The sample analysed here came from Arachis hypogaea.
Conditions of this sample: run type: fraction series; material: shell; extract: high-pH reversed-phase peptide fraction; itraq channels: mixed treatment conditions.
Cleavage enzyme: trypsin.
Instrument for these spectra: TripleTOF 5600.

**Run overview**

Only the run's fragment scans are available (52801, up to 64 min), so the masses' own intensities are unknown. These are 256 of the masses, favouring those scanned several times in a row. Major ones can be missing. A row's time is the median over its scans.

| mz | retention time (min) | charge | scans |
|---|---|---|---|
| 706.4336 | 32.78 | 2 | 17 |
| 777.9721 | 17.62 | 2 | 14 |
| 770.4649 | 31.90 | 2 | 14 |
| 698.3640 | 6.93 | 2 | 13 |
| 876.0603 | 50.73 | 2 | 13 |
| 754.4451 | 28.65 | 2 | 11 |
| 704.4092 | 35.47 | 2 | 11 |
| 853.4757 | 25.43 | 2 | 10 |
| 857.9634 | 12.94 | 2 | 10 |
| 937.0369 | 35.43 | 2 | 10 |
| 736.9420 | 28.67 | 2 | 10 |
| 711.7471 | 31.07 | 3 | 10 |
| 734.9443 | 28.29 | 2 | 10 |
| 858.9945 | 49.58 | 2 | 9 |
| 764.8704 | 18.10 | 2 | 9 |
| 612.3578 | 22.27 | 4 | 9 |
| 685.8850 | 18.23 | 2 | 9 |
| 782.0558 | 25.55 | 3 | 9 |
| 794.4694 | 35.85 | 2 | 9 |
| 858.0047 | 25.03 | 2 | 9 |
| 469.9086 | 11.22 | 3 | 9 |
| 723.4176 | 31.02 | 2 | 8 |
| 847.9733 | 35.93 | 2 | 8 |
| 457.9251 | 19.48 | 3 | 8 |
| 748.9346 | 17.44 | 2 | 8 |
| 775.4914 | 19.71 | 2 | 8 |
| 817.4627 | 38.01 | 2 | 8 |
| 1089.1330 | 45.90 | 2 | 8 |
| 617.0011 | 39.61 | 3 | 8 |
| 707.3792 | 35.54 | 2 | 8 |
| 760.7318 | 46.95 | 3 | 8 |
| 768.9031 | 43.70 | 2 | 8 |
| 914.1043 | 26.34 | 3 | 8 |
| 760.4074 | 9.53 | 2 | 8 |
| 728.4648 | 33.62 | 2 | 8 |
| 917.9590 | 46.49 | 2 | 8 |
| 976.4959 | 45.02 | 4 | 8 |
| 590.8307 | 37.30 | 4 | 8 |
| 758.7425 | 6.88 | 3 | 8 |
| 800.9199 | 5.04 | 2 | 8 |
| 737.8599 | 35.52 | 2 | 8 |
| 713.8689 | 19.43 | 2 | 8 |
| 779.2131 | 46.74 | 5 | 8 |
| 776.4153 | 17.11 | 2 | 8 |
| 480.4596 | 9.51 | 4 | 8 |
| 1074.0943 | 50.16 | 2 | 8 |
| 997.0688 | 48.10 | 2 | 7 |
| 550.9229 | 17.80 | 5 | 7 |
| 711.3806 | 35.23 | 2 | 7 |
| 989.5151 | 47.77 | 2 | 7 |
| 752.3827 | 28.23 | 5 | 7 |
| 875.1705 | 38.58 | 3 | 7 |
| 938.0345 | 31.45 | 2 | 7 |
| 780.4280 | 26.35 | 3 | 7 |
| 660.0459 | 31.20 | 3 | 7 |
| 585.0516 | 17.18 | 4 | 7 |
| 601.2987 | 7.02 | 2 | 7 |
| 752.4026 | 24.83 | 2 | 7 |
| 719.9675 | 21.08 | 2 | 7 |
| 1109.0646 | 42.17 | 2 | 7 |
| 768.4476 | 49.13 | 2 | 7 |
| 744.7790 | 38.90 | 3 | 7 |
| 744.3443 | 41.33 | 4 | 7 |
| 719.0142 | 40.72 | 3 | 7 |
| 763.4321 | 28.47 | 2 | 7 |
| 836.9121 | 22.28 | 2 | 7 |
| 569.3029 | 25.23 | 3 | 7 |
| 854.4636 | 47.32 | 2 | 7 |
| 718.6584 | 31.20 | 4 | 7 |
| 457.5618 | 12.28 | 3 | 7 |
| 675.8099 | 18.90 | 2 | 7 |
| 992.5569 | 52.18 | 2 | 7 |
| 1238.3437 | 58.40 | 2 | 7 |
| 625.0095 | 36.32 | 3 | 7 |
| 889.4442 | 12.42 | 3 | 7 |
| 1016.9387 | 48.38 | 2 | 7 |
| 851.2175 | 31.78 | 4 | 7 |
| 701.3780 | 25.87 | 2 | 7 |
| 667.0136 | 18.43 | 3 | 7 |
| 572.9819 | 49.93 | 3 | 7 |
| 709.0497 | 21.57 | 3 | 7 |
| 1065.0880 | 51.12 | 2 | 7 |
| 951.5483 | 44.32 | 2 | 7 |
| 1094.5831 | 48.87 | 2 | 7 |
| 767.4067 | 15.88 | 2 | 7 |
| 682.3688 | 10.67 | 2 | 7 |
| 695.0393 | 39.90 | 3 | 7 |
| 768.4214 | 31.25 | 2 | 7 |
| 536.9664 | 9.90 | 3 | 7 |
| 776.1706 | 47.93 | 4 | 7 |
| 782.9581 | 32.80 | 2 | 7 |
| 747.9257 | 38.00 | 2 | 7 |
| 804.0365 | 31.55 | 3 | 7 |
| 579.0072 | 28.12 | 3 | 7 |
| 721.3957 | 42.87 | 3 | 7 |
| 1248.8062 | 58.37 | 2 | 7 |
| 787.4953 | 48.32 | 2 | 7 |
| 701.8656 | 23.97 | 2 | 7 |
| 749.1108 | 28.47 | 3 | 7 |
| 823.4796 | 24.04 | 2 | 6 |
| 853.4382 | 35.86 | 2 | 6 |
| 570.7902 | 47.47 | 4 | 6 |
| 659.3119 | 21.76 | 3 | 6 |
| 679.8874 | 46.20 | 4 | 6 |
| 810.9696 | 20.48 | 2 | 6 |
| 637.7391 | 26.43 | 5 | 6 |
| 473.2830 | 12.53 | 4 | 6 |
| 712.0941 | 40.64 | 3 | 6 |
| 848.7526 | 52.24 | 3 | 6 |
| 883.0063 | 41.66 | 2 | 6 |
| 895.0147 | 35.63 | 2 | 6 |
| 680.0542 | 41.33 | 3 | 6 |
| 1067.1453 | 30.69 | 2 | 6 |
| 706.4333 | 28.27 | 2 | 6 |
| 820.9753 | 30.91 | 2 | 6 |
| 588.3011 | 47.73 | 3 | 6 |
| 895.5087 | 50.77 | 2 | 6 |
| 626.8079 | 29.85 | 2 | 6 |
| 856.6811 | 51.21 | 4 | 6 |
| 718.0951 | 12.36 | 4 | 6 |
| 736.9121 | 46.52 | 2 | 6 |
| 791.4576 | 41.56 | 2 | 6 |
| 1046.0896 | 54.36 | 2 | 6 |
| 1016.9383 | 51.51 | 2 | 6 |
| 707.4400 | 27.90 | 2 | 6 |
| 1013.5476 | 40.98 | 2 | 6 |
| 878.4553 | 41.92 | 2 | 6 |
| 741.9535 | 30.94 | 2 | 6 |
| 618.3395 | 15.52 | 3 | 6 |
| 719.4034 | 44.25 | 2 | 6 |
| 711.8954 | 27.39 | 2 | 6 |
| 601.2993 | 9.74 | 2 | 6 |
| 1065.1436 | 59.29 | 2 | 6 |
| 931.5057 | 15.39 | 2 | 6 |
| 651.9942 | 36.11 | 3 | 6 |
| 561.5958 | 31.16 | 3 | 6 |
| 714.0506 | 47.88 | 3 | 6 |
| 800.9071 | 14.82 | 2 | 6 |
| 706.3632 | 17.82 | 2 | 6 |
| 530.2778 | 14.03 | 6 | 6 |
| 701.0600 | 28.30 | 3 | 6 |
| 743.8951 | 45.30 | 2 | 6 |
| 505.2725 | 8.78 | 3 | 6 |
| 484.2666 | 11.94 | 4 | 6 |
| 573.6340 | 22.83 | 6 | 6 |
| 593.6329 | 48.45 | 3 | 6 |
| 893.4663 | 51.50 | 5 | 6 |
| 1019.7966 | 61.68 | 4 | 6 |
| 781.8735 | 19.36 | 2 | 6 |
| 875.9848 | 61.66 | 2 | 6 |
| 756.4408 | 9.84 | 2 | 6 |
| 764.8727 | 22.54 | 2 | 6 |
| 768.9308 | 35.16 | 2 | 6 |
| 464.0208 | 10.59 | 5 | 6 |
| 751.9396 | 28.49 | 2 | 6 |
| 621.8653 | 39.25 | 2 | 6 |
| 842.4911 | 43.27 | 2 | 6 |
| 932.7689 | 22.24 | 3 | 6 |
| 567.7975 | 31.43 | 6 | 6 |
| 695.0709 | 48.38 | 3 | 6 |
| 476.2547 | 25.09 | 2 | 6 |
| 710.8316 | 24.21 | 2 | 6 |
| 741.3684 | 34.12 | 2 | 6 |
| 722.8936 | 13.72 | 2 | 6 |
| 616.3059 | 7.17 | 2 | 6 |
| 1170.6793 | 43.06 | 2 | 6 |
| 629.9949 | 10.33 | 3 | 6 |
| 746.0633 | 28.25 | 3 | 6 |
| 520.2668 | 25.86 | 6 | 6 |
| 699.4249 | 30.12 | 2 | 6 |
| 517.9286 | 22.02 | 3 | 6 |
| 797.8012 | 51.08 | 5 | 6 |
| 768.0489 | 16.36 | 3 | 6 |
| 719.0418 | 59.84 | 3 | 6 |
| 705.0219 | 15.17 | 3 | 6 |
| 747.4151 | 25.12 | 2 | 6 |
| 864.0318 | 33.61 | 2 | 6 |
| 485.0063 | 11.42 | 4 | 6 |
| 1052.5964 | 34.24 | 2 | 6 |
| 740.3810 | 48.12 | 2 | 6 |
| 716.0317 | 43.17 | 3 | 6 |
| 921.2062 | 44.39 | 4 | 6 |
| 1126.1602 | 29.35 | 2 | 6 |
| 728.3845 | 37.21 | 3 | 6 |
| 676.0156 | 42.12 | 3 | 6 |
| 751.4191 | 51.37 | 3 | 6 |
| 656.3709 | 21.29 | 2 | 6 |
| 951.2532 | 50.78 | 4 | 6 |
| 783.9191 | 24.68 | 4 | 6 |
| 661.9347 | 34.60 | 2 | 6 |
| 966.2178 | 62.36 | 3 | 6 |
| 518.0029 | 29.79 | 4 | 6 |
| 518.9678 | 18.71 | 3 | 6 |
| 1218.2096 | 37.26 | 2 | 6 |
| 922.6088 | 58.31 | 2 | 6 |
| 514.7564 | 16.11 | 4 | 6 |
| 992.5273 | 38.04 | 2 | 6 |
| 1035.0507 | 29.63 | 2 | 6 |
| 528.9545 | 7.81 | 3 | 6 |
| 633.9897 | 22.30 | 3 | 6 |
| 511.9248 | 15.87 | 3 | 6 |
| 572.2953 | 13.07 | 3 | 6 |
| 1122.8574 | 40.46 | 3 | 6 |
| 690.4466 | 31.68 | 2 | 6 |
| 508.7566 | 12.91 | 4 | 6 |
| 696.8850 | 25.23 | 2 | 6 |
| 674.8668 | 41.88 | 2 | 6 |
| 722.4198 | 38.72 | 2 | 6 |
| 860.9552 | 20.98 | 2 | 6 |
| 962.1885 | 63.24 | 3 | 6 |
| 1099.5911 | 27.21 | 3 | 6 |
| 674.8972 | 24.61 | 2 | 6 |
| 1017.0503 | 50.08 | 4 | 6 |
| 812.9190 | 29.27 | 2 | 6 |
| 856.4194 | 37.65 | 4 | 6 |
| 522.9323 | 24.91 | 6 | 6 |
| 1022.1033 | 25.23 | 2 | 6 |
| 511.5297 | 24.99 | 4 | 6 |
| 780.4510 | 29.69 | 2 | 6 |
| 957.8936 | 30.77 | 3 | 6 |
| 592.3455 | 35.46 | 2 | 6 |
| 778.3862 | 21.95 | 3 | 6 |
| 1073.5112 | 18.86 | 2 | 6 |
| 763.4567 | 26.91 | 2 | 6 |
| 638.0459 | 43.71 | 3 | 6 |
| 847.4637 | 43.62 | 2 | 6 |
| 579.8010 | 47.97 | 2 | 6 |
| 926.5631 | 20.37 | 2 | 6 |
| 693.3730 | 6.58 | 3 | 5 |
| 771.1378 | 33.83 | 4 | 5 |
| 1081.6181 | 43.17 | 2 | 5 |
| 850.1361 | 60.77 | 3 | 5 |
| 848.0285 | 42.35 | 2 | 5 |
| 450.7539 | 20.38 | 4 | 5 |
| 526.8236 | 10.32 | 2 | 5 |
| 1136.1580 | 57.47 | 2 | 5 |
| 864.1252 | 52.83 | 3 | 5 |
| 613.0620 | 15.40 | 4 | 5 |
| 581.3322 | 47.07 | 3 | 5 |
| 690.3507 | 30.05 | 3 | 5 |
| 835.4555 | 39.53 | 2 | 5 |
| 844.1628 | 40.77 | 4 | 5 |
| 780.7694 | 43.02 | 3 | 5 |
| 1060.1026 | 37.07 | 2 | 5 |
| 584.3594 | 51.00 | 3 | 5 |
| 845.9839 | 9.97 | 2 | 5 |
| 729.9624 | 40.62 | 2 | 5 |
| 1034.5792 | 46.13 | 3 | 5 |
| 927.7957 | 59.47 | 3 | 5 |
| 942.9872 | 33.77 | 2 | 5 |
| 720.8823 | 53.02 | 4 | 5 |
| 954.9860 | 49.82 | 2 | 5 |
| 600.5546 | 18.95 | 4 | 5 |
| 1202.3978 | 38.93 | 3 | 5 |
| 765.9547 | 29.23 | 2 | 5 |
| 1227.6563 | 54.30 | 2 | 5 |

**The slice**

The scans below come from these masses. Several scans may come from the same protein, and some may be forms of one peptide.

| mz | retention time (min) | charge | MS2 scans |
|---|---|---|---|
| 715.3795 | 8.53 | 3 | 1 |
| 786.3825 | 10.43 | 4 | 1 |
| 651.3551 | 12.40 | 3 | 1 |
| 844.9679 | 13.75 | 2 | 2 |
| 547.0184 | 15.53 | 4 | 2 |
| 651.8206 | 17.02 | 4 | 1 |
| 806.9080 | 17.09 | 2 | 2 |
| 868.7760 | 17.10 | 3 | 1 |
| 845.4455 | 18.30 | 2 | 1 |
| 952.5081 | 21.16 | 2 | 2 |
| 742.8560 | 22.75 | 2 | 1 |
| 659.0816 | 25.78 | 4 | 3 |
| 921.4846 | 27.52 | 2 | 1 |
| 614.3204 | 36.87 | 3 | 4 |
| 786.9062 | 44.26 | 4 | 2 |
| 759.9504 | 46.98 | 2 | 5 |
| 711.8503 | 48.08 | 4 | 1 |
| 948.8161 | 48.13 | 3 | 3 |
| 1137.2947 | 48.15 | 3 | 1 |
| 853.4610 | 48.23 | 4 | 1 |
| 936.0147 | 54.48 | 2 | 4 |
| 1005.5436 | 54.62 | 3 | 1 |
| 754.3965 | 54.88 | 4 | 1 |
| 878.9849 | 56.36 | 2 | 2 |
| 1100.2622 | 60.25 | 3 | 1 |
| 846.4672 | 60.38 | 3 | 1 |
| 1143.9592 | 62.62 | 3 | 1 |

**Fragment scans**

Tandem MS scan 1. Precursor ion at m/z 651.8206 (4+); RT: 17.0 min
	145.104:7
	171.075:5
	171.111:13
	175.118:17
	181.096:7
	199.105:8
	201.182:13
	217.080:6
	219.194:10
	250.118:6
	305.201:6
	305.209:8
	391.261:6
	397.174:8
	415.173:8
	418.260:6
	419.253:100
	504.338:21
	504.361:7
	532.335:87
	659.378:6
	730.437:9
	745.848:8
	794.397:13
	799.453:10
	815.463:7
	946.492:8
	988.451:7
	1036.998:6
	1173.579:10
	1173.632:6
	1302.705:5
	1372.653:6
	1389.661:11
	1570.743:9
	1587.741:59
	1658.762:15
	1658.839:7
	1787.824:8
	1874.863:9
Fragment ions:
171.111 → PT-CO internal
175.118 → y1
181.096 → PT-H2O internal
199.105 → PT internal
217.080 → SE internal
305.209 → whole tag
391.261 → a1
419.253 → b1
504.338 → a2
532.335 → b2
730.437 → b4
745.848 → y12++
794.397 → y13++
799.453 → b5-H2O
815.463 → y6
946.492 → b6
988.451 → y17++
1036.998 → y18++
1173.579 → y9
1372.653 → y11-NH3
1389.661 → y11
1570.743 → y13-NH3
1587.741 → y13
1658.762 → y14
1787.824 → y15
1874.863 → y16
Putative peptide: (itraq8)-NIPTSEAPTTDNEDLEELRR
ID confidence: 99%
From: Ubiquitin-like modifier-activating enzyme 5 (Ahy_A09g046722, A0A445BQT6)

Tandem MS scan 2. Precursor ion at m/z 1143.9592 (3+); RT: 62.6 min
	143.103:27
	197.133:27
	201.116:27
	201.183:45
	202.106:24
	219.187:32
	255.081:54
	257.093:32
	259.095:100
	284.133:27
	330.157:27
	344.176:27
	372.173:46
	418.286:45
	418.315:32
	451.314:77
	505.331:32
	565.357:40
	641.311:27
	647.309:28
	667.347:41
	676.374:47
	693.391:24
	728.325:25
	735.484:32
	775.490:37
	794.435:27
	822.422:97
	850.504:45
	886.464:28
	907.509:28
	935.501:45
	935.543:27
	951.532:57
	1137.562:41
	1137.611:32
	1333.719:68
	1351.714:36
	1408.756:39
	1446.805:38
Fragment ions:
418.286 → b1
451.314 → y1
505.331 → b2
565.357 → y2
693.391 → b4
794.435 → a5
822.422 → b5
850.504 → y5
935.501 → b6
951.532 → y6
1137.562 → b8
1333.719 → b10-H2O
1351.714 → b10
1408.756 → y10
1446.805 → b11-H2O
Putative peptide: (itraq8)-LSGMEISDLTLELSDLSQEITDGINK(itraq8)
ID confidence: 90%
From: Uncharacterized protein (Ahy_B03g067578, A0A445A764)

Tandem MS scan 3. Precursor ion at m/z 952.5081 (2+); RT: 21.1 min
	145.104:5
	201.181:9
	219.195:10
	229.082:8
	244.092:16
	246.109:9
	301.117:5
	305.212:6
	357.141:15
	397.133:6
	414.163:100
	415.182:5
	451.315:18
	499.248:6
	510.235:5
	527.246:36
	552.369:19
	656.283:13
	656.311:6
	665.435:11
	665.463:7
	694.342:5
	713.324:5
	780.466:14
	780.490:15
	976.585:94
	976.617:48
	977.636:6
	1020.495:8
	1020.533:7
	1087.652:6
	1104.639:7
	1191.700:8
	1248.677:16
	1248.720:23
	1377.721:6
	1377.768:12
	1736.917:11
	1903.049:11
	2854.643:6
Fragment ions:
229.082 → b2
244.092 → DQ internal
301.117 → DQG internal
305.212 → whole tag
357.141 → b3
397.133 → b4-NH3
414.163 → b4
451.315 → y1
499.248 → a5
527.246 → b5
552.369 → y2
656.283 → b6
665.463 → y3
713.324 → b7
780.466 → y4
976.585 → y6
1087.652 → y7-NH3
1104.639 → y7
1191.700 → y8
1248.720 → y9
1377.768 → y10
Putative peptide: (ac)-ADQGLEGSQPVDLTK(itraq8)
ID confidence: 99%
From: TATA-box-binding protein (Ahy_B08g089808, A0A444XYW2)

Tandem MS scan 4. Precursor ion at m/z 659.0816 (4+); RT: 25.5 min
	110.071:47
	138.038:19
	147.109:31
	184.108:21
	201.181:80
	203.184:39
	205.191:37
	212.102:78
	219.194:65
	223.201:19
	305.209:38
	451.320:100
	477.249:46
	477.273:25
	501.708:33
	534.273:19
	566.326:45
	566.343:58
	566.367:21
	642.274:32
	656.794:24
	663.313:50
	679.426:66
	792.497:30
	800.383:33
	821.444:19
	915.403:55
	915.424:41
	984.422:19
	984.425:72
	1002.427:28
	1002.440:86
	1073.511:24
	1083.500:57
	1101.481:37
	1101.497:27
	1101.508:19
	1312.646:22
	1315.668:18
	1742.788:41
Fragment ions:
110.071 → imm(H)
184.108 → PN-CO internal
212.102 → PN internal
305.209 → whole tag
451.320 → y1
534.273 → b3
566.343 → y2
642.274 → PNLSDD internal
656.794 → b10++
663.313 → b4
679.426 → y3
800.383 → b5
915.403 → b6
984.425 → b7-H2O
1002.440 → b7
1073.511 → a8
1083.500 → b8-H2O
1101.508 → b8
1742.788 → b14
Putative peptide: (itraq8)-GDGEHDSVPNLSDDVLLDK(itraq8)
ID confidence: 99%
From: Uncharacterized protein (Ahy_Scaffold1g106726, A0A444WRN4)

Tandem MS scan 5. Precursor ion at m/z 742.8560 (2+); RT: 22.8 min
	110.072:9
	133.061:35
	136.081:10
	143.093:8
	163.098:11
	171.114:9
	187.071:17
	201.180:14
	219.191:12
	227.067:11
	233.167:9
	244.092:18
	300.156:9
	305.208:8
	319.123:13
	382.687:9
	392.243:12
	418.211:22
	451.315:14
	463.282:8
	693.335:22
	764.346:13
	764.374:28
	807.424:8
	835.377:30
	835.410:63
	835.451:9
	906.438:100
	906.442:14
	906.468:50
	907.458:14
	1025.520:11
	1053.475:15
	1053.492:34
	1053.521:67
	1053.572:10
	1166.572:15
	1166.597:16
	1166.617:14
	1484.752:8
Fragment ions:
133.061 → y1
244.092 → y2-H2O
300.156 → IGE internal
319.123 → y3
392.243 → b1
463.282 → b2
693.335 → b4
764.374 → b5
835.410 → b6
906.442 → b7
1025.520 → a8
1053.521 → b8
1166.597 → b9
Putative peptide: (itraq8)-SADDAAAFIGEN
ID confidence: 99%
From: Protein disulfide-isomerase (Ahy_A07g033739, A0A445C9Y8)

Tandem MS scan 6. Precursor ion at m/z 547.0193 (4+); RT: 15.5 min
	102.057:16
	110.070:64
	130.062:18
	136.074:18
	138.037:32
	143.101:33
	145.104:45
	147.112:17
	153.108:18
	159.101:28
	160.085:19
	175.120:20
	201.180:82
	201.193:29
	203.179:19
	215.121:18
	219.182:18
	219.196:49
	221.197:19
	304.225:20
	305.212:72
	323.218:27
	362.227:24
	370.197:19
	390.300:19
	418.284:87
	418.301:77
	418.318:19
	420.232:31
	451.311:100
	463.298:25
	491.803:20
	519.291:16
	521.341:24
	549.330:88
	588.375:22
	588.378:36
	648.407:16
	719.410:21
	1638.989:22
Fragment ions:
110.070 → imm(H)
305.212 → whole tag
390.300 → a1
418.301 → b1
451.311 → y1
521.341 → a2
549.330 → b2
588.378 → y2
648.407 → b3
719.410 → y3
Putative peptide: (itraq8)-LMVGGEEESETMHK(itraq8)
ID confidence: 90%
From: Seed biotin-containing protein SBP65 (Ahy_B08g093365, A0A444Y5Y0)

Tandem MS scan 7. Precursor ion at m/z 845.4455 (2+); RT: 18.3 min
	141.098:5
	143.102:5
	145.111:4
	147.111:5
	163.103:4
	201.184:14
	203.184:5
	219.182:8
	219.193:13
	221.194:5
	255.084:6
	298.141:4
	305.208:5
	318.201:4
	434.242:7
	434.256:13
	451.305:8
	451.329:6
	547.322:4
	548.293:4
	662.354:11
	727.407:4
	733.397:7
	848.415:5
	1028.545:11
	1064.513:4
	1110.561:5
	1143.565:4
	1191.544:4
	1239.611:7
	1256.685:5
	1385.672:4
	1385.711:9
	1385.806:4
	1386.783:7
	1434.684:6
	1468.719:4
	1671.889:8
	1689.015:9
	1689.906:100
Fragment ions:
434.256 → b1
662.354 → b3
733.397 → b4
1028.545 → y6
1110.561 → b7
1143.565 → y7
1239.611 → b8
1256.685 → y8
1689.906 → prec
Putative peptide: (itraq8)-ELDATEFEK(itraq8)
ID confidence: 99%
From: Uncharacterized protein (Ahy_Scaffold1g106726, A0A444WRN4)

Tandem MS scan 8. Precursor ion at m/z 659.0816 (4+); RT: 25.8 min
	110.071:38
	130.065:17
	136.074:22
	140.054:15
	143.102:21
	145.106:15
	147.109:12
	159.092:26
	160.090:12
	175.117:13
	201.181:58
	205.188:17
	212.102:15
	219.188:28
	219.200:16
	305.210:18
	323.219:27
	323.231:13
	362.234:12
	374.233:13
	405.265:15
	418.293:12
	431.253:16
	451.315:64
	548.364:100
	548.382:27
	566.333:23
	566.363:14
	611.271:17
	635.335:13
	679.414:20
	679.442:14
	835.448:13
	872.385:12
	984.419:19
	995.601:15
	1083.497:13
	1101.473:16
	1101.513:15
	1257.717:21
The same precursor as scan 4 and at about the same time. Shared peaks include scan 4's b8, y1 and y3.
Fragment ions:
110.071 → imm(H)
362.234 → b1
451.315 → y1
679.442 → y3
984.419 → b7-H2O
1083.497 → b8-H2O
1101.513 → b8
Putative peptide: (itraq8)-GDGEHDSVPNLSDDVLLDK(itraq8)
ID confidence: 60%
Not ruled out: something else - 40%
From: Uncharacterized protein (Ahy_Scaffold1g106726, A0A444WRN4), if the peptide is right

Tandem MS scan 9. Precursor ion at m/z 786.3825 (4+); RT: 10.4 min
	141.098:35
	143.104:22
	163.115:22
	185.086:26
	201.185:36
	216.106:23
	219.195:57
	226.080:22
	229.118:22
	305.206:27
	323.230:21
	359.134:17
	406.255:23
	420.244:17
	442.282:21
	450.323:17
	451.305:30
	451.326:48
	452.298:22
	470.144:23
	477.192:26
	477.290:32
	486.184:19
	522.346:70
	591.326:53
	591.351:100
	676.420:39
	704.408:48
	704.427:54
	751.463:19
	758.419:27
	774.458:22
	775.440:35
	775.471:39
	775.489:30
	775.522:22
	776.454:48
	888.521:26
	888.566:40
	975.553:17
Fragment ions:
406.255 → b1
451.326 → y1
477.290 → b2
522.346 → y2
591.351 → b3
704.427 → b4
775.471 → b5
Putative peptide: (itraq8)-TANIALSQNM(ox)GGEDQNDPSNNEAK(itraq8)
ID confidence: 90%
From: Splicing factor 3A subunit 1 (Ahy_A09g042150, A0A445BEY0)

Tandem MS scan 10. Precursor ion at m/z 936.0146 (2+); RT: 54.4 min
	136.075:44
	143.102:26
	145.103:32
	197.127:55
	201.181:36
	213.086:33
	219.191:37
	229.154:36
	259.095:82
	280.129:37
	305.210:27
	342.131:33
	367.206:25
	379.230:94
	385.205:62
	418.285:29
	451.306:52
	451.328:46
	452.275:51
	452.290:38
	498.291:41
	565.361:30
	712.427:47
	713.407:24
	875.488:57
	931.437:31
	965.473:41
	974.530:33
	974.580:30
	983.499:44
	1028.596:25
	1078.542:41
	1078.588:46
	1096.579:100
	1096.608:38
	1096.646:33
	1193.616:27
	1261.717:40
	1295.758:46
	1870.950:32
Fragment ions:
280.129 → y2
305.210 → whole tag
385.205 → SSIP internal
452.275 → b1
565.361 → b2
965.473 → b6-H2O
983.499 → b6
1078.588 → b7-H2O
1096.579 → b7
1193.616 → b8
Putative peptide: (itraq8)-FIEDSSIPVVTVFN
ID confidence: 80%
Not ruled out: something else - 20%
From: Protein disulfide-isomerase (Ahy_A07g033739, A0A445C9Y8), if the peptide is right

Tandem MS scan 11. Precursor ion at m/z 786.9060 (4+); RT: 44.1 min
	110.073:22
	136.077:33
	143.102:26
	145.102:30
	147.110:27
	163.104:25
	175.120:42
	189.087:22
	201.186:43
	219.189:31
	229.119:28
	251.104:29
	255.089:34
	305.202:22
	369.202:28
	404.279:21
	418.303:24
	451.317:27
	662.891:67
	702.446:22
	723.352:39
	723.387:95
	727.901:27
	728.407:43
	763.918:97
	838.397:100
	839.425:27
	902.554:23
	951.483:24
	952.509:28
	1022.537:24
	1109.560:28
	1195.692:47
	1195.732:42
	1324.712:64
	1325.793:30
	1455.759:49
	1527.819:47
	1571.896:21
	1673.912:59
Fragment ions:
136.077 → imm(Y)
175.120 → y1
229.119 → LN(deam) internal
251.104 → YS internal
662.891 → b6++
723.387 → y6
728.407 → b7++
763.918 → b8++
838.397 → y7
951.483 → y8
1022.537 → y9
1109.560 → y10
1195.732 → b5
1673.912 → b9
Putative peptide: (itraq8)-K(itraq8)LTEDEMAFFSQSALN(deam)YSNLAR
ID confidence: 98%
From: Uncharacterized protein (Ahy_Scaffold1g106726, A0A444WRN4)

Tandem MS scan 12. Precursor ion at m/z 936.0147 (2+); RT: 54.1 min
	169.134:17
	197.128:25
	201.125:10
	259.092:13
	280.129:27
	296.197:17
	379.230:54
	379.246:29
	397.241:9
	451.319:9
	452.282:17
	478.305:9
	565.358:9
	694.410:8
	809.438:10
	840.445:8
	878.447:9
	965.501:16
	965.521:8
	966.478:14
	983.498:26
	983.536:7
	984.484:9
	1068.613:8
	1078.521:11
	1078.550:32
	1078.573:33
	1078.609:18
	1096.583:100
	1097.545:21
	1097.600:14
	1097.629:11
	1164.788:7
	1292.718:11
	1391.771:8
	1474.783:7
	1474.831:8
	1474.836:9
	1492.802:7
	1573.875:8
Fragment ions:
169.134 → PV-CO internal
197.128 → PV internal
201.125 → SI internal
280.129 → y2
296.197 → PVV internal
397.241 → SIPV internal
452.282 → b1
565.358 → b2
694.410 → b3
809.438 → b4
878.447 → b5-H2O
965.501 → b6-H2O
983.498 → b6
1078.573 → b7-H2O
1096.583 → b7
1292.718 → b9
1391.771 → b10
1474.831 → b11-H2O
1492.802 → b11
1573.875 → b12-H2O
Putative peptide: (itraq8)-FIEDSSIPVVTVFN
ID confidence: 99%
From: Protein disulfide-isomerase (Ahy_A07g033739, A0A445C9Y8)

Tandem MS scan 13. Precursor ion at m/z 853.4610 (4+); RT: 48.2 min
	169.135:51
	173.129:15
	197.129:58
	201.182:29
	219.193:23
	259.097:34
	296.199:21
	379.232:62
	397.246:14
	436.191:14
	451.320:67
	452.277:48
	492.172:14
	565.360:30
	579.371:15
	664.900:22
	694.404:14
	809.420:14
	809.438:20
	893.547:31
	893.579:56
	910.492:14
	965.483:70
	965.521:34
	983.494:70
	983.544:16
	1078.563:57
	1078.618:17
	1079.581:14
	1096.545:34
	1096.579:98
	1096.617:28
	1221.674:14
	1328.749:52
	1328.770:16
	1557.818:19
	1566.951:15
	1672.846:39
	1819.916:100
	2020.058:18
Fragment ions:
169.135 → PV-CO internal
197.129 → PV internal
436.191 → PSNH internal
451.320 → y1
452.277 → b1
565.360 → b2
694.404 → b3
809.438 → b4
893.579 → y5
965.483 → b6-H2O
983.494 → b6
1078.563 → b7-H2O
1096.579 → b7
1328.770 → y9
1557.818 → y11
Putative peptide: (itraq8)-FIEDSSIPVVTVFNNDPSNHPFVVK(itraq8) at M+1
ID confidence: 45%
Not ruled out: (itraq8)-FIEDSSIPVVTVFN(deam)NDPSNHPFVVK(itraq8) - 30%; (itraq8)-FIEDSSIPVVTVFNN(deam)DPSNHPFVVK(itraq8) - 10%; something else - 15%
From: Protein disulfide-isomerase (Ahy_A07g033739, A0A445C9Y8)

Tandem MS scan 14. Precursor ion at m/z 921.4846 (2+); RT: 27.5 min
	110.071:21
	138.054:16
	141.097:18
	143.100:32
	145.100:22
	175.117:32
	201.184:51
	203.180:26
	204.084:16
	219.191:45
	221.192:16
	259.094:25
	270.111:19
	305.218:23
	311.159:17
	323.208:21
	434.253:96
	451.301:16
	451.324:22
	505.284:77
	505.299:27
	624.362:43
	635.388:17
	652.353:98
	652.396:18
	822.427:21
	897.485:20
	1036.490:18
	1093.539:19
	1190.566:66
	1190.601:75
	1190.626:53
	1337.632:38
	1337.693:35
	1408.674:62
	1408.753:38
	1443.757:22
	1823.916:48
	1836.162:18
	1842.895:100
Fragment ions:
110.071 → imm(H)
175.117 → y1
434.253 → b1
505.299 → b2
624.362 → a3
652.353 → b3
822.427 → y6
1093.539 → y9
1190.601 → y10
1408.674 → y12
1443.757 → b10
Putative peptide: (itraq8)-EAFPGDVFYLHSR
ID confidence: 99%
From: ATP synthase subunit alpha (atp1, A0A8F2YUP9)

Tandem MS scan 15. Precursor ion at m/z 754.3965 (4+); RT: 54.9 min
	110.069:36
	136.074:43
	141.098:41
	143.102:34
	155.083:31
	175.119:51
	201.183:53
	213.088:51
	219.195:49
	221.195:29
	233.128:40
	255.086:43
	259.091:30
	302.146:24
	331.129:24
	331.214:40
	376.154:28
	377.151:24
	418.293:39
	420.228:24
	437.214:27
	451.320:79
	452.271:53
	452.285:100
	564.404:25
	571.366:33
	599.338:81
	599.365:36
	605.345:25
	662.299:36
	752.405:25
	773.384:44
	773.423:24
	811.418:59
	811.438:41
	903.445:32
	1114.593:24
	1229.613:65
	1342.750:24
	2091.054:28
Fragment ions:
110.069 → imm(H)
175.119 → y1
331.214 → y3
437.214 → LDAH internal
452.285 → b1
571.366 → a2
599.338 → b2
773.423 → y7
811.438 → b4
1114.593 → y10
1229.613 → y11
2091.054 → y20
Putative peptide: (itraq8)-FFPDLSGPALDAHLDLVEAEELGVR
ID confidence: 90%
From: Apoptosis inhibitor 5 (Ahy_A03g011478, A0A445DQT5)

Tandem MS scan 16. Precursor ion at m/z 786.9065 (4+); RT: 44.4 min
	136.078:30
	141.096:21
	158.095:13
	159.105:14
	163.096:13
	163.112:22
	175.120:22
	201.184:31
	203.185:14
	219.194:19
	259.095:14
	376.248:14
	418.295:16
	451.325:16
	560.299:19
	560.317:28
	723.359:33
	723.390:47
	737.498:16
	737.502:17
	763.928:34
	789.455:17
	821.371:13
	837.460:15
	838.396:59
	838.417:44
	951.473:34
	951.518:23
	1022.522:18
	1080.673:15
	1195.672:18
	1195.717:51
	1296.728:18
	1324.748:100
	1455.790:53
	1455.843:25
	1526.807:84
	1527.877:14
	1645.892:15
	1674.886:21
The same precursor as scan 11 and at about the same time. Recurring here: scan 11's b5, b8++, y1, y6, y7, y8 and y9.
Fragment ions:
136.078 → imm(Y)
158.095 → y1-NH3
175.120 → y1
560.317 → y5
723.390 → y6
737.502 → b1
763.928 → b8++
821.371 → y7-NH3
837.460 → b9++
838.396 → y7
951.473 → y8
1022.522 → y9
1080.673 → b4
1195.717 → b5
1324.748 → b6
1455.790 → b7
1526.807 → b8
Putative peptide: (itraq8)-K(itraq8)LTEDEMAFFSQSALN(deam)YSNLAR
ID confidence: 65%
Not ruled out: (itraq8)-K(itraq8)LTEDEMAFFSQSALNYSN(deam)LAR - 20%; something else - 15%
From: Uncharacterized protein (Ahy_Scaffold1g106726, A0A444WRN4)

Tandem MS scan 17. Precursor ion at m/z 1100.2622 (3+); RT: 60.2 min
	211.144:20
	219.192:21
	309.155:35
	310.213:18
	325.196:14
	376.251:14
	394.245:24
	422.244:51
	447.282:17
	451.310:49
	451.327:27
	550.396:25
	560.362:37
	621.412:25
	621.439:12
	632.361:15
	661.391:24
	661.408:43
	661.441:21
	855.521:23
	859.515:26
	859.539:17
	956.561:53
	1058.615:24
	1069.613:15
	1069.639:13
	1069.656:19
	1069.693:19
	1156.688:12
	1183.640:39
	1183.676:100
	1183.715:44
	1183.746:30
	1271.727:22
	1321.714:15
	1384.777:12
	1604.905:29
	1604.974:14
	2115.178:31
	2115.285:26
Fragment ions: -
Putative peptide: unidentified

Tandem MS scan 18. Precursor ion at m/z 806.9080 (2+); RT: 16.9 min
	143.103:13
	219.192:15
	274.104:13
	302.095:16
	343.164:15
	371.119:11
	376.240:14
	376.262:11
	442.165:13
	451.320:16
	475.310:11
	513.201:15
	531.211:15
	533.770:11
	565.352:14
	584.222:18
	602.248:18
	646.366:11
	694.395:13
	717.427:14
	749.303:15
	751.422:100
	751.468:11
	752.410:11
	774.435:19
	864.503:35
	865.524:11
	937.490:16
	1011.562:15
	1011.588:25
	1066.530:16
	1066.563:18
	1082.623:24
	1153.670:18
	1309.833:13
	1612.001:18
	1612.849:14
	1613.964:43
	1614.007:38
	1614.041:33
Fragment ions:
274.104 → b3
371.119 → b4-H2O
442.165 → b5-H2O
451.320 → y1
513.201 → b6-H2O
531.211 → b6
565.352 → y2
584.222 → b7-H2O
602.248 → b7
694.395 → y3
749.303 → b8
751.422 → y4
864.503 → y5
1011.588 → y6
1082.623 → y7
1153.670 → y8
Putative peptide: SADDAAAFIGENK(itraq8)
ID confidence: 99%
From: Protein disulfide-isomerase (Ahy_A07g033739, A0A445C9Y8)

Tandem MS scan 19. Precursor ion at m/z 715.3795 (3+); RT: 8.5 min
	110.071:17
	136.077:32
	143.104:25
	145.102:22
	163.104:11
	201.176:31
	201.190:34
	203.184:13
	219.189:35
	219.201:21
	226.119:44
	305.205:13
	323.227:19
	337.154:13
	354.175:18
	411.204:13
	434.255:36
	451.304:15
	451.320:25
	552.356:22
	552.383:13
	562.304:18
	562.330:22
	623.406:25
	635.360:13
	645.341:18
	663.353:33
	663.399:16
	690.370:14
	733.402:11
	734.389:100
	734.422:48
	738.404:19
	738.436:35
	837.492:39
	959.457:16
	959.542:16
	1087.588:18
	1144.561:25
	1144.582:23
Fragment ions:
136.077 → imm(Y)
226.119 → PQ internal
354.175 → PQQ internal
434.255 → b1
451.320 → y1
552.356 → y2
562.304 → b2
623.406 → y3
635.360 → a3
645.341 → b3-H2O
663.353 → b3
734.389 → b4
738.436 → y4
837.492 → y5
1087.588 → b7
1144.582 → b8
Putative peptide: (itraq8)-EQTAPQQGYVDATK(itraq8)
ID confidence: 99%
From: Seed biotin-containing protein SBP65 (Ahy_B08g093365, A0A444Y5Y0)

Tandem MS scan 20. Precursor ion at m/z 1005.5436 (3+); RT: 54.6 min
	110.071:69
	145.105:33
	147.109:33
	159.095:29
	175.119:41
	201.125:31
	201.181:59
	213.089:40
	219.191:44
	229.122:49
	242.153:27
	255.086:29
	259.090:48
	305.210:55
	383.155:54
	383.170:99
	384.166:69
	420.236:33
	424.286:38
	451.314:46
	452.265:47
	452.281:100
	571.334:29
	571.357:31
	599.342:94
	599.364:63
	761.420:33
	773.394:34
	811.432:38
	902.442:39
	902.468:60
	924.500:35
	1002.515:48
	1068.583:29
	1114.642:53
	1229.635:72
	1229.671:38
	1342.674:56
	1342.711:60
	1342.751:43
The same neutral mass as scan 15, in a different charge state and at about the same time. The peaks in common include that scan's b1, b2, b4, y1 and y11.
Fragment ions:
110.071 → imm(H)
175.119 → y1
201.125 → LS internal
259.090 → EE internal
305.210 → whole tag
424.286 → a1
452.281 → b1
571.357 → a2
599.342 → b2
811.432 → b4
902.468 → y8
924.500 → b5
1002.515 → y19++
1068.583 → b7
1229.635 → y11
1342.674 → b22++
1342.711 → y12
Putative peptide: (itraq8)-FFPDLSGPALDAHLDLVEAEELGVR
ID confidence: 90%
From: Apoptosis inhibitor 5 (Ahy_A03g011478, A0A445DQT5)

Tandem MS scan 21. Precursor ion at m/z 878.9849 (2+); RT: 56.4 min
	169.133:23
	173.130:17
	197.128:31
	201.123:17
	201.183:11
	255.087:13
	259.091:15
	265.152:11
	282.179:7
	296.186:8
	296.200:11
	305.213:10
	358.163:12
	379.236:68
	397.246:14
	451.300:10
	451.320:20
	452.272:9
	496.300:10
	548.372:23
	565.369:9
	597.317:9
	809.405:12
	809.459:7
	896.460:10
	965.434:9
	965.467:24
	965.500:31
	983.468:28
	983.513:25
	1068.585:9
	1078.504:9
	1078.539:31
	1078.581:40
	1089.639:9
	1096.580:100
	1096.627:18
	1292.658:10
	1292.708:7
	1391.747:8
Against scan 12, the neutral mass is about 114.06 Da lighter. The peaks in common include that scan's b1, b2, b6, b7, b9 and b10.
Fragment ions:
265.152 → y2
305.213 → whole tag
397.246 → SIPV internal
452.272 → b1
565.369 → b2
896.460 → b5
965.500 → b6-H2O
983.513 → b6
1068.585 → a7
1078.581 → b7-H2O
1096.580 → b7
1292.708 → b9
1391.747 → b10
Putative peptide: (itraq8)-FIEDSSIPVVTVF
ID confidence: 99%
From: Protein disulfide-isomerase (Ahy_A07g033739, A0A445C9Y8)

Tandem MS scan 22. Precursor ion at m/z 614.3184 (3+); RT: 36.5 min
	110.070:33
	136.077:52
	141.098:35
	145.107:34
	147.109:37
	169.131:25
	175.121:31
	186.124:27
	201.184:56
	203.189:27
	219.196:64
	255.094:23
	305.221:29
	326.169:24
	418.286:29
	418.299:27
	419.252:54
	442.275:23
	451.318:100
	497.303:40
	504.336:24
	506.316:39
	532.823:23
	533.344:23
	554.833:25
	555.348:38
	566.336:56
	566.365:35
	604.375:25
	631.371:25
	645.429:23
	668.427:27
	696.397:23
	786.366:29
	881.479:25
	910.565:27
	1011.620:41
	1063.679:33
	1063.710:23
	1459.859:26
Fragment ions: -
Putative peptide: unassigned

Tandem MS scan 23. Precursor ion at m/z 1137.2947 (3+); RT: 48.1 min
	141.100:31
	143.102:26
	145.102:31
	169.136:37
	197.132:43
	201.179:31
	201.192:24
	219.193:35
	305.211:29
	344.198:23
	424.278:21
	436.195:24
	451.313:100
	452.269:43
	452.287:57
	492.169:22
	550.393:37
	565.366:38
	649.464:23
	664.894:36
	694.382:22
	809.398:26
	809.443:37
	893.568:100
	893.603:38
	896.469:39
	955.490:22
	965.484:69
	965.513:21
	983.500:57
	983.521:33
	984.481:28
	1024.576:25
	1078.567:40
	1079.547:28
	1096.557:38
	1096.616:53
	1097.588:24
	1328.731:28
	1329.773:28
Compared with scan 12, the neutral mass is about 1538.85 Da heavier. The peaks in common include scan 12's b1, b2, b4 and b6.
Fragment ions:
169.136 → PV-CO internal
197.132 → PV internal
344.198 → PFV internal
424.278 → a1
436.195 → PSNH internal
451.313 → y1
452.287 → b1
550.393 → y2
565.366 → b2
649.464 → y3
664.894 → y9++
809.443 → b4
893.568 → y5
896.469 → b5
965.484 → b6-H2O
983.500 → b6
1078.567 → b7-H2O
Putative peptide: (itraq8)-FIEDSSIPVVTVFNNDPSNHPFVVK(itraq8)
ID confidence: 90%
From: Protein disulfide-isomerase (Ahy_A07g033739, A0A445C9Y8)

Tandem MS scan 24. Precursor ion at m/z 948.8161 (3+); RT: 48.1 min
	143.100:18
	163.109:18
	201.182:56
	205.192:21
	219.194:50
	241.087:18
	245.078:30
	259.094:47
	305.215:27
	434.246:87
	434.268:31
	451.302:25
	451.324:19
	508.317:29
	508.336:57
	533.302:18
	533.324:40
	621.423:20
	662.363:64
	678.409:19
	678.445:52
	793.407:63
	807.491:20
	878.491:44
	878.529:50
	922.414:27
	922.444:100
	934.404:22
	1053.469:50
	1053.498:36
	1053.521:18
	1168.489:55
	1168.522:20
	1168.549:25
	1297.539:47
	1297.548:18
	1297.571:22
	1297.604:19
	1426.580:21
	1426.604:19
Fragment ions:
245.078 → DE internal
259.094 → EE internal
305.215 → whole tag
451.324 → y1
508.336 → y2
533.324 → b2
621.423 → y3
662.363 → b3
678.445 → y4
793.407 → b4
807.491 → y5
878.529 → y6
922.444 → b5
1053.498 → b6
1168.522 → b7
1297.548 → b8
1426.604 → b9
Putative peptide: (itraq8)-EVEMEMDEEEAQLVAEGLGK(itraq8)
ID confidence: 99%
From: Splicing factor 3A subunit 1 (Ahy_A09g042150, A0A445BEY0)

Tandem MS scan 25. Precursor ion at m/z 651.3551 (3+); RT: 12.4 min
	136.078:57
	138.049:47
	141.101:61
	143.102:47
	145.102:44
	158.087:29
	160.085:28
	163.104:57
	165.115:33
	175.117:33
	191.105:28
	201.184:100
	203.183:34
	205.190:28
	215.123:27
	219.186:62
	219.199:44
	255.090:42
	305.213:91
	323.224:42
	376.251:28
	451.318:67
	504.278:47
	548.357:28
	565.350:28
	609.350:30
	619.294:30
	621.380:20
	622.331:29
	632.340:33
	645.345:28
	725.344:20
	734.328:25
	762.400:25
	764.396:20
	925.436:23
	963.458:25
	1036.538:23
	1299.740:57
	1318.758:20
Fragment ions:
175.117 → y1
504.278 → y4
609.350 → b8++
619.294 → y5
645.345 → prec-NH3+++
734.328 → y6
Putative peptide: (itraq8)-IRETTLAQDDEISR at M+1
ID confidence: 60%
Not ruled out: something else - 40%
From: Splicing factor 3A subunit 1 (Ahy_A09g042150, A0A445BEY0), if the peptide is right

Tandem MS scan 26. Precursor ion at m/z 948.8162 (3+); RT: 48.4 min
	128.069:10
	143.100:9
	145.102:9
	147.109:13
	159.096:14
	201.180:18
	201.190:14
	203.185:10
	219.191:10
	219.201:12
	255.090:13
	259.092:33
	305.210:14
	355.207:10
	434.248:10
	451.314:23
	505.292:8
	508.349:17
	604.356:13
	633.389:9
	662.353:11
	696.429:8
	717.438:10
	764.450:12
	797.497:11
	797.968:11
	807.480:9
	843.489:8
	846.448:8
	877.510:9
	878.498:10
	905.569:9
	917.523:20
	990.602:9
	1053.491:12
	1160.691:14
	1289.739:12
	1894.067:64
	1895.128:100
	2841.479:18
Same precursor as scan 24 and at about the same time. Recurring here: scan 24's b3, b6, y1, y2 and y5.
Fragment ions:
305.210 → whole tag
434.248 → b1
451.314 → y1
508.349 → y2
662.353 → b3
807.480 → y5
1053.491 → b6
1289.739 → y10
Putative peptide: (itraq8)-EVEMEMDEEEAQLVAEGLGK(itraq8)
ID confidence: 90%
From: Splicing factor 3A subunit 1 (Ahy_A09g042150, A0A445BEY0)

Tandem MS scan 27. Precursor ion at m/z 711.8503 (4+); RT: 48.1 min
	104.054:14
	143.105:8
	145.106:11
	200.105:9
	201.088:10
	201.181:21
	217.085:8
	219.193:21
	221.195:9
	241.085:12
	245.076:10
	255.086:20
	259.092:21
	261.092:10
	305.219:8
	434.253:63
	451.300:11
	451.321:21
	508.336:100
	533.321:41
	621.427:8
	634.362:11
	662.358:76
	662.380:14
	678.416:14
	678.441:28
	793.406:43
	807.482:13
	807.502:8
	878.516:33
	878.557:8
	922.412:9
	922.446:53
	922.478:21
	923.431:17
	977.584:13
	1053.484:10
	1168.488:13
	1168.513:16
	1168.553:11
Same neutral mass as scan 24, at another charge and at about the same time. The peaks in common include that scan's b6, b7, y1, y2, y3, y4, y5 and y6.
Fragment ions:
104.054 → imm(M)
245.076 → DE internal
259.092 → EE internal
434.253 → b1
451.321 → y1
508.336 → y2
533.321 → b2
621.427 → y3
634.362 → a3
662.358 → b3
678.441 → y4
793.406 → b4
807.482 → y5
878.516 → y6
922.446 → b5
977.584 → y7
1053.484 → b6
1168.513 → b7
Putative peptide: (itraq8)-EVEMEMDEEEAQLVAEGLGK(itraq8)
ID confidence: 99%
From: Splicing factor 3A subunit 1 (Ahy_A09g042150, A0A445BEY0)

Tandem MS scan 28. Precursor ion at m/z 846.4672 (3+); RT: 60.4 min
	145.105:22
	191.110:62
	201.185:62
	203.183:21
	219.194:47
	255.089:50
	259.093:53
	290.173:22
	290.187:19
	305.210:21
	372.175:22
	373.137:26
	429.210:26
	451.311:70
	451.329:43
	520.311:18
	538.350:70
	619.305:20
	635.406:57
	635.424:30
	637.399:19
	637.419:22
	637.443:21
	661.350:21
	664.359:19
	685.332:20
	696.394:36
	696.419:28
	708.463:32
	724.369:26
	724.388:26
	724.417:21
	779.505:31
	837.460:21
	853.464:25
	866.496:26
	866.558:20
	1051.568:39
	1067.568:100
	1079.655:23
Fragment ions:
451.311 → y1
520.311 → b3
538.350 → y2
637.419 → y3
696.394 → a5
708.463 → y4
724.388 → b5
779.505 → y5
1051.568 → b8
1079.655 → y9
Putative peptide: (itraq8)-GASGFLVDFLM(ox)GGVSAAVSK(itraq8)
ID confidence: 90%
From: ADP/ATP translocase (Ahy_A08g039822, A0A445BXG0)

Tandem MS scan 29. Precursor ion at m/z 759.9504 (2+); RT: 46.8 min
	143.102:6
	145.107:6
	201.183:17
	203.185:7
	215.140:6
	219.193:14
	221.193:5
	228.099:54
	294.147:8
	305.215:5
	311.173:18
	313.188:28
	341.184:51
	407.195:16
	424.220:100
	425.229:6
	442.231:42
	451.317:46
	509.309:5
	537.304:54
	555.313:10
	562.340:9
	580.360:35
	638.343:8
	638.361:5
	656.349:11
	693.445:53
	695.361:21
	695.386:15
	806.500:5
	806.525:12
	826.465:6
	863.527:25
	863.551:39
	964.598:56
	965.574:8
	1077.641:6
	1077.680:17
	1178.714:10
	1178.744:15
Fragment ions:
215.140 → LT internal
228.099 → b2
305.215 → whole tag
313.188 → a3
341.184 → b3
424.220 → b4-H2O
442.231 → b4
451.317 → y1
537.304 → b5-H2O
555.313 → b5
580.360 → y2
638.343 → b6-H2O
693.445 → y3
806.525 → y4
826.465 → b8
863.551 → y5
964.598 → y6
1077.680 → y7
Putative peptide: (ac)-ANLTLTGILEK(itraq8)
ID confidence: 99%
From: Cullin-associated NEDD8-dissociated protein 1 (Ahy_A01g000611, A0A445EL13)

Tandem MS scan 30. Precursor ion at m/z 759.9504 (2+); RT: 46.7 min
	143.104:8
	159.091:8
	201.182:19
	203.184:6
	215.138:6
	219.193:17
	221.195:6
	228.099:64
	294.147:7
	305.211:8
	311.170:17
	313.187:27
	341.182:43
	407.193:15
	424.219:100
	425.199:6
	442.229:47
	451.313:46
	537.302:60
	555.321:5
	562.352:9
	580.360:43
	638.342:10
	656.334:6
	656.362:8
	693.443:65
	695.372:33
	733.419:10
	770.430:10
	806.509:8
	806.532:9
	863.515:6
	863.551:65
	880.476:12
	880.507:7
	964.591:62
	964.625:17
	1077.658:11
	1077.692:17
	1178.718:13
The same precursor as scan 29 and at about the same time. The peaks in common include that scan's b5, y1, y2, y3, y4, y5, y6 and y7.
Fragment ions:
215.138 → LT internal
228.099 → b2
305.211 → whole tag
313.187 → a3
341.182 → b3
424.219 → b4-H2O
425.199 → b4-NH3
442.229 → b4
451.313 → y1
537.302 → b5-H2O
555.321 → b5
562.352 → y2-H2O
580.360 → y2
638.342 → b6-H2O
656.362 → b6
693.443 → y3
695.372 → b7-H2O
806.532 → y4
863.551 → y5
964.591 → y6
1077.692 → y7
1178.718 → y8
Putative peptide: (ac)-ANLTLTGILEK(itraq8)
ID confidence: 99%
From: Cullin-associated NEDD8-dissociated protein 1 (Ahy_A01g000611, A0A445EL13)

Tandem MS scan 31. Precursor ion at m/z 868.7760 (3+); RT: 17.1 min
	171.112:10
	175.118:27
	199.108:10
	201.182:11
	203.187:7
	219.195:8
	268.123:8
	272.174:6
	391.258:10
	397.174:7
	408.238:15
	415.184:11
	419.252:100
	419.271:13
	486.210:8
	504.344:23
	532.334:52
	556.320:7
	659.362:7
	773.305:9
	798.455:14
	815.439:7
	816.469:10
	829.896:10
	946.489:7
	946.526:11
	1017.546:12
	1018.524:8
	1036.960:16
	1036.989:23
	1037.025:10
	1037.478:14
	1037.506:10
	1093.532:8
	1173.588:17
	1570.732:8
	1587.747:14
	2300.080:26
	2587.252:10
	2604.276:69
Same neutral mass as scan 1, at another charge and at about the same time. Shared peaks include scan 1's b1, b2, y1, y9, y13 and y18++.
Fragment ions:
171.112 → PT-CO internal
175.118 → y1
199.108 → PT internal
391.258 → a1
408.238 → y6++
419.252 → b1
504.344 → a2
532.334 → b2
556.320 → y4-NH3
798.455 → y6-NH3
829.896 → y14++
946.526 → b6
1017.546 → b7
1036.989 → y18++
1093.532 → y19++
1173.588 → y9
1570.732 → y13-NH3
1587.747 → y13
Putative peptide: (itraq8)-NIPTSEAPTTDNEDLEELRR
ID confidence: 90%
From: Ubiquitin-like modifier-activating enzyme 5 (Ahy_A09g046722, A0A445BQT6)

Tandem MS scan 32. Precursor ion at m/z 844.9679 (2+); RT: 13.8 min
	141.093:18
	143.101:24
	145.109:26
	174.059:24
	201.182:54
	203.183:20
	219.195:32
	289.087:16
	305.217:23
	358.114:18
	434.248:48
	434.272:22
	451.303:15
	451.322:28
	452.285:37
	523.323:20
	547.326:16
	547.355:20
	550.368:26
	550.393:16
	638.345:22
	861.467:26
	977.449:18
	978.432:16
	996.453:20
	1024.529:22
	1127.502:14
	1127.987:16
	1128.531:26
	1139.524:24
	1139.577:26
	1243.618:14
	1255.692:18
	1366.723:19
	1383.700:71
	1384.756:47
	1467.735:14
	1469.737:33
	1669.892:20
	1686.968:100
Fragment ions:
305.217 → whole tag
451.322 → y1
550.393 → y2
861.467 → b5
1024.529 → b6
1139.577 → b7
1255.692 → y8
Putative peptide: (itraq8)-EIANEYDVK(itraq8)
ID confidence: 90%
From: Protein disulfide-isomerase (Ahy_A07g033739, A0A445C9Y8)

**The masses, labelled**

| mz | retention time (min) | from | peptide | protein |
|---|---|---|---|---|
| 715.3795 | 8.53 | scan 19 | (itraq8)-EQTAPQQGYVDATK(itraq8) | Seed biotin-containing protein SBP65 (A0A444Y5Y0) |
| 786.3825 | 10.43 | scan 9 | (itraq8)-TANIALSQNM(ox)GGEDQNDPSNNEAK(itraq8) | Splicing factor 3A subunit 1 (A0A445BEY0) |
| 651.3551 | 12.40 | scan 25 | (itraq8)-IRETTLAQDDEISR at M+1 (uncertain) | Splicing factor 3A subunit 1 (A0A445BEY0), if the peptide is right |
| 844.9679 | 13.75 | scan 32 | (itraq8)-EIANEYDVK(itraq8) | Protein disulfide-isomerase (A0A445C9Y8) |
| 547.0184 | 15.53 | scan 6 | (itraq8)-LMVGGEEESETMHK(itraq8) | Seed biotin-containing protein SBP65 (A0A444Y5Y0) |
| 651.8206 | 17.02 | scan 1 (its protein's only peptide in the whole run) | (itraq8)-NIPTSEAPTTDNEDLEELRR | Ubiquitin-like modifier-activating enzyme 5 (A0A445BQT6) (rests on one peptide) |
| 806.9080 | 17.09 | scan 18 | SADDAAAFIGENK(itraq8) | Protein disulfide-isomerase (A0A445C9Y8) |
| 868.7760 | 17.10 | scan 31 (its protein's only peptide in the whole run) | (itraq8)-NIPTSEAPTTDNEDLEELRR | Ubiquitin-like modifier-activating enzyme 5 (A0A445BQT6) (rests on one peptide) |
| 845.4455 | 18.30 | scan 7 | (itraq8)-ELDATEFEK(itraq8) | Uncharacterized protein (A0A444WRN4) |
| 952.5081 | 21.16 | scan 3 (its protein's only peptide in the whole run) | (ac)-ADQGLEGSQPVDLTK(itraq8) | TATA-box-binding protein (A0A444XYW2) (rests on one peptide) |
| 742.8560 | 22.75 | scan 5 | (itraq8)-SADDAAAFIGEN | Protein disulfide-isomerase (A0A445C9Y8) |
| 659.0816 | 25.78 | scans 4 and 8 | (itraq8)-GDGEHDSVPNLSDDVLLDK(itraq8) | Uncharacterized protein (A0A444WRN4) |
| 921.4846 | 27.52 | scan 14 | (itraq8)-EAFPGDVFYLHSR | atp1 |
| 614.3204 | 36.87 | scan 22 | unassigned | - |
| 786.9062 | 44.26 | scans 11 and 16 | (itraq8)-K(itraq8)LTEDEMAFFSQSALN(deam)YSNLAR | Uncharacterized protein (A0A444WRN4) |
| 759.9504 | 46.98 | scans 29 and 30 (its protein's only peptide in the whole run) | (ac)-ANLTLTGILEK(itraq8) | Cullin-associated NEDD8-dissociated protein 1 (A0A445EL13) (rests on one peptide) |
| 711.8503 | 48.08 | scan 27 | (itraq8)-EVEMEMDEEEAQLVAEGLGK(itraq8) | Splicing factor 3A subunit 1 (A0A445BEY0) |
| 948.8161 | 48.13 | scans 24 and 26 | (itraq8)-EVEMEMDEEEAQLVAEGLGK(itraq8) | Splicing factor 3A subunit 1 (A0A445BEY0) |
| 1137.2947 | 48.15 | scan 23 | (itraq8)-FIEDSSIPVVTVFNNDPSNHPFVVK(itraq8) | Protein disulfide-isomerase (A0A445C9Y8) |
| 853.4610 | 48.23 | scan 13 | (itraq8)-FIEDSSIPVVTVFNNDPSNHPFVVK(itraq8) at M+1 (modification uncertain) | Protein disulfide-isomerase (A0A445C9Y8) |
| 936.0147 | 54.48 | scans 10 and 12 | (itraq8)-FIEDSSIPVVTVFN | Protein disulfide-isomerase (A0A445C9Y8) |
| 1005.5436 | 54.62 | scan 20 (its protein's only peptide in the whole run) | (itraq8)-FFPDLSGPALDAHLDLVEAEELGVR | Apoptosis inhibitor 5 (A0A445DQT5) (rests on one peptide) |
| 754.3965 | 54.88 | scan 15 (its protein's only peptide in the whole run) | (itraq8)-FFPDLSGPALDAHLDLVEAEELGVR | Apoptosis inhibitor 5 (A0A445DQT5) (rests on one peptide) |
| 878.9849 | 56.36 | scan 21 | (itraq8)-FIEDSSIPVVTVF | Protein disulfide-isomerase (A0A445C9Y8) |
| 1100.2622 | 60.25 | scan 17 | unassigned | - |
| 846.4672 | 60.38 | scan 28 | (itraq8)-GASGFLVDFLM(ox)GGVSAAVSK(itraq8) | ADP/ATP translocase (A0A445BXG0) |
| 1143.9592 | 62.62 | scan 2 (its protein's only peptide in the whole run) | (itraq8)-LSGMEISDLTLELSDLSQEITDGINK(itraq8) | Uncharacterized protein (A0A445A764) (rests on one peptide) |

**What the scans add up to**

- Scans 4, 7, 11 and 16: 3 peptides of Uncharacterized protein (Ahy_Scaffold1g106726, A0A444WRN4). These scans cover residues 191-212, 221-229 and 238-256 of its 261 residues. Scan 8 may belong here too.
- Scans 5, 12, 13, 18, 21, 23 and 32: 6 peptides of Protein disulfide-isomerase (Ahy_A07g033739, A0A445C9Y8). These scans cover residues 101-109, 153-165 and 241-265 of its 509 residues. Scan 10 may belong here too.
- Scans 6 and 19: 2 peptides of Seed biotin-containing protein SBP65 (Ahy_B08g093365, A0A444Y5Y0). These scans cover residues 213-226 and 519-532 of its 541 residues.
- Scans 9, 24, 26 and 27: 2 peptides of Splicing factor 3A subunit 1 (Ahy_A09g042150, A0A445BEY0). These scans cover residues 762-781 and 929-952 of its 1227 residues. Scan 25 may belong here too.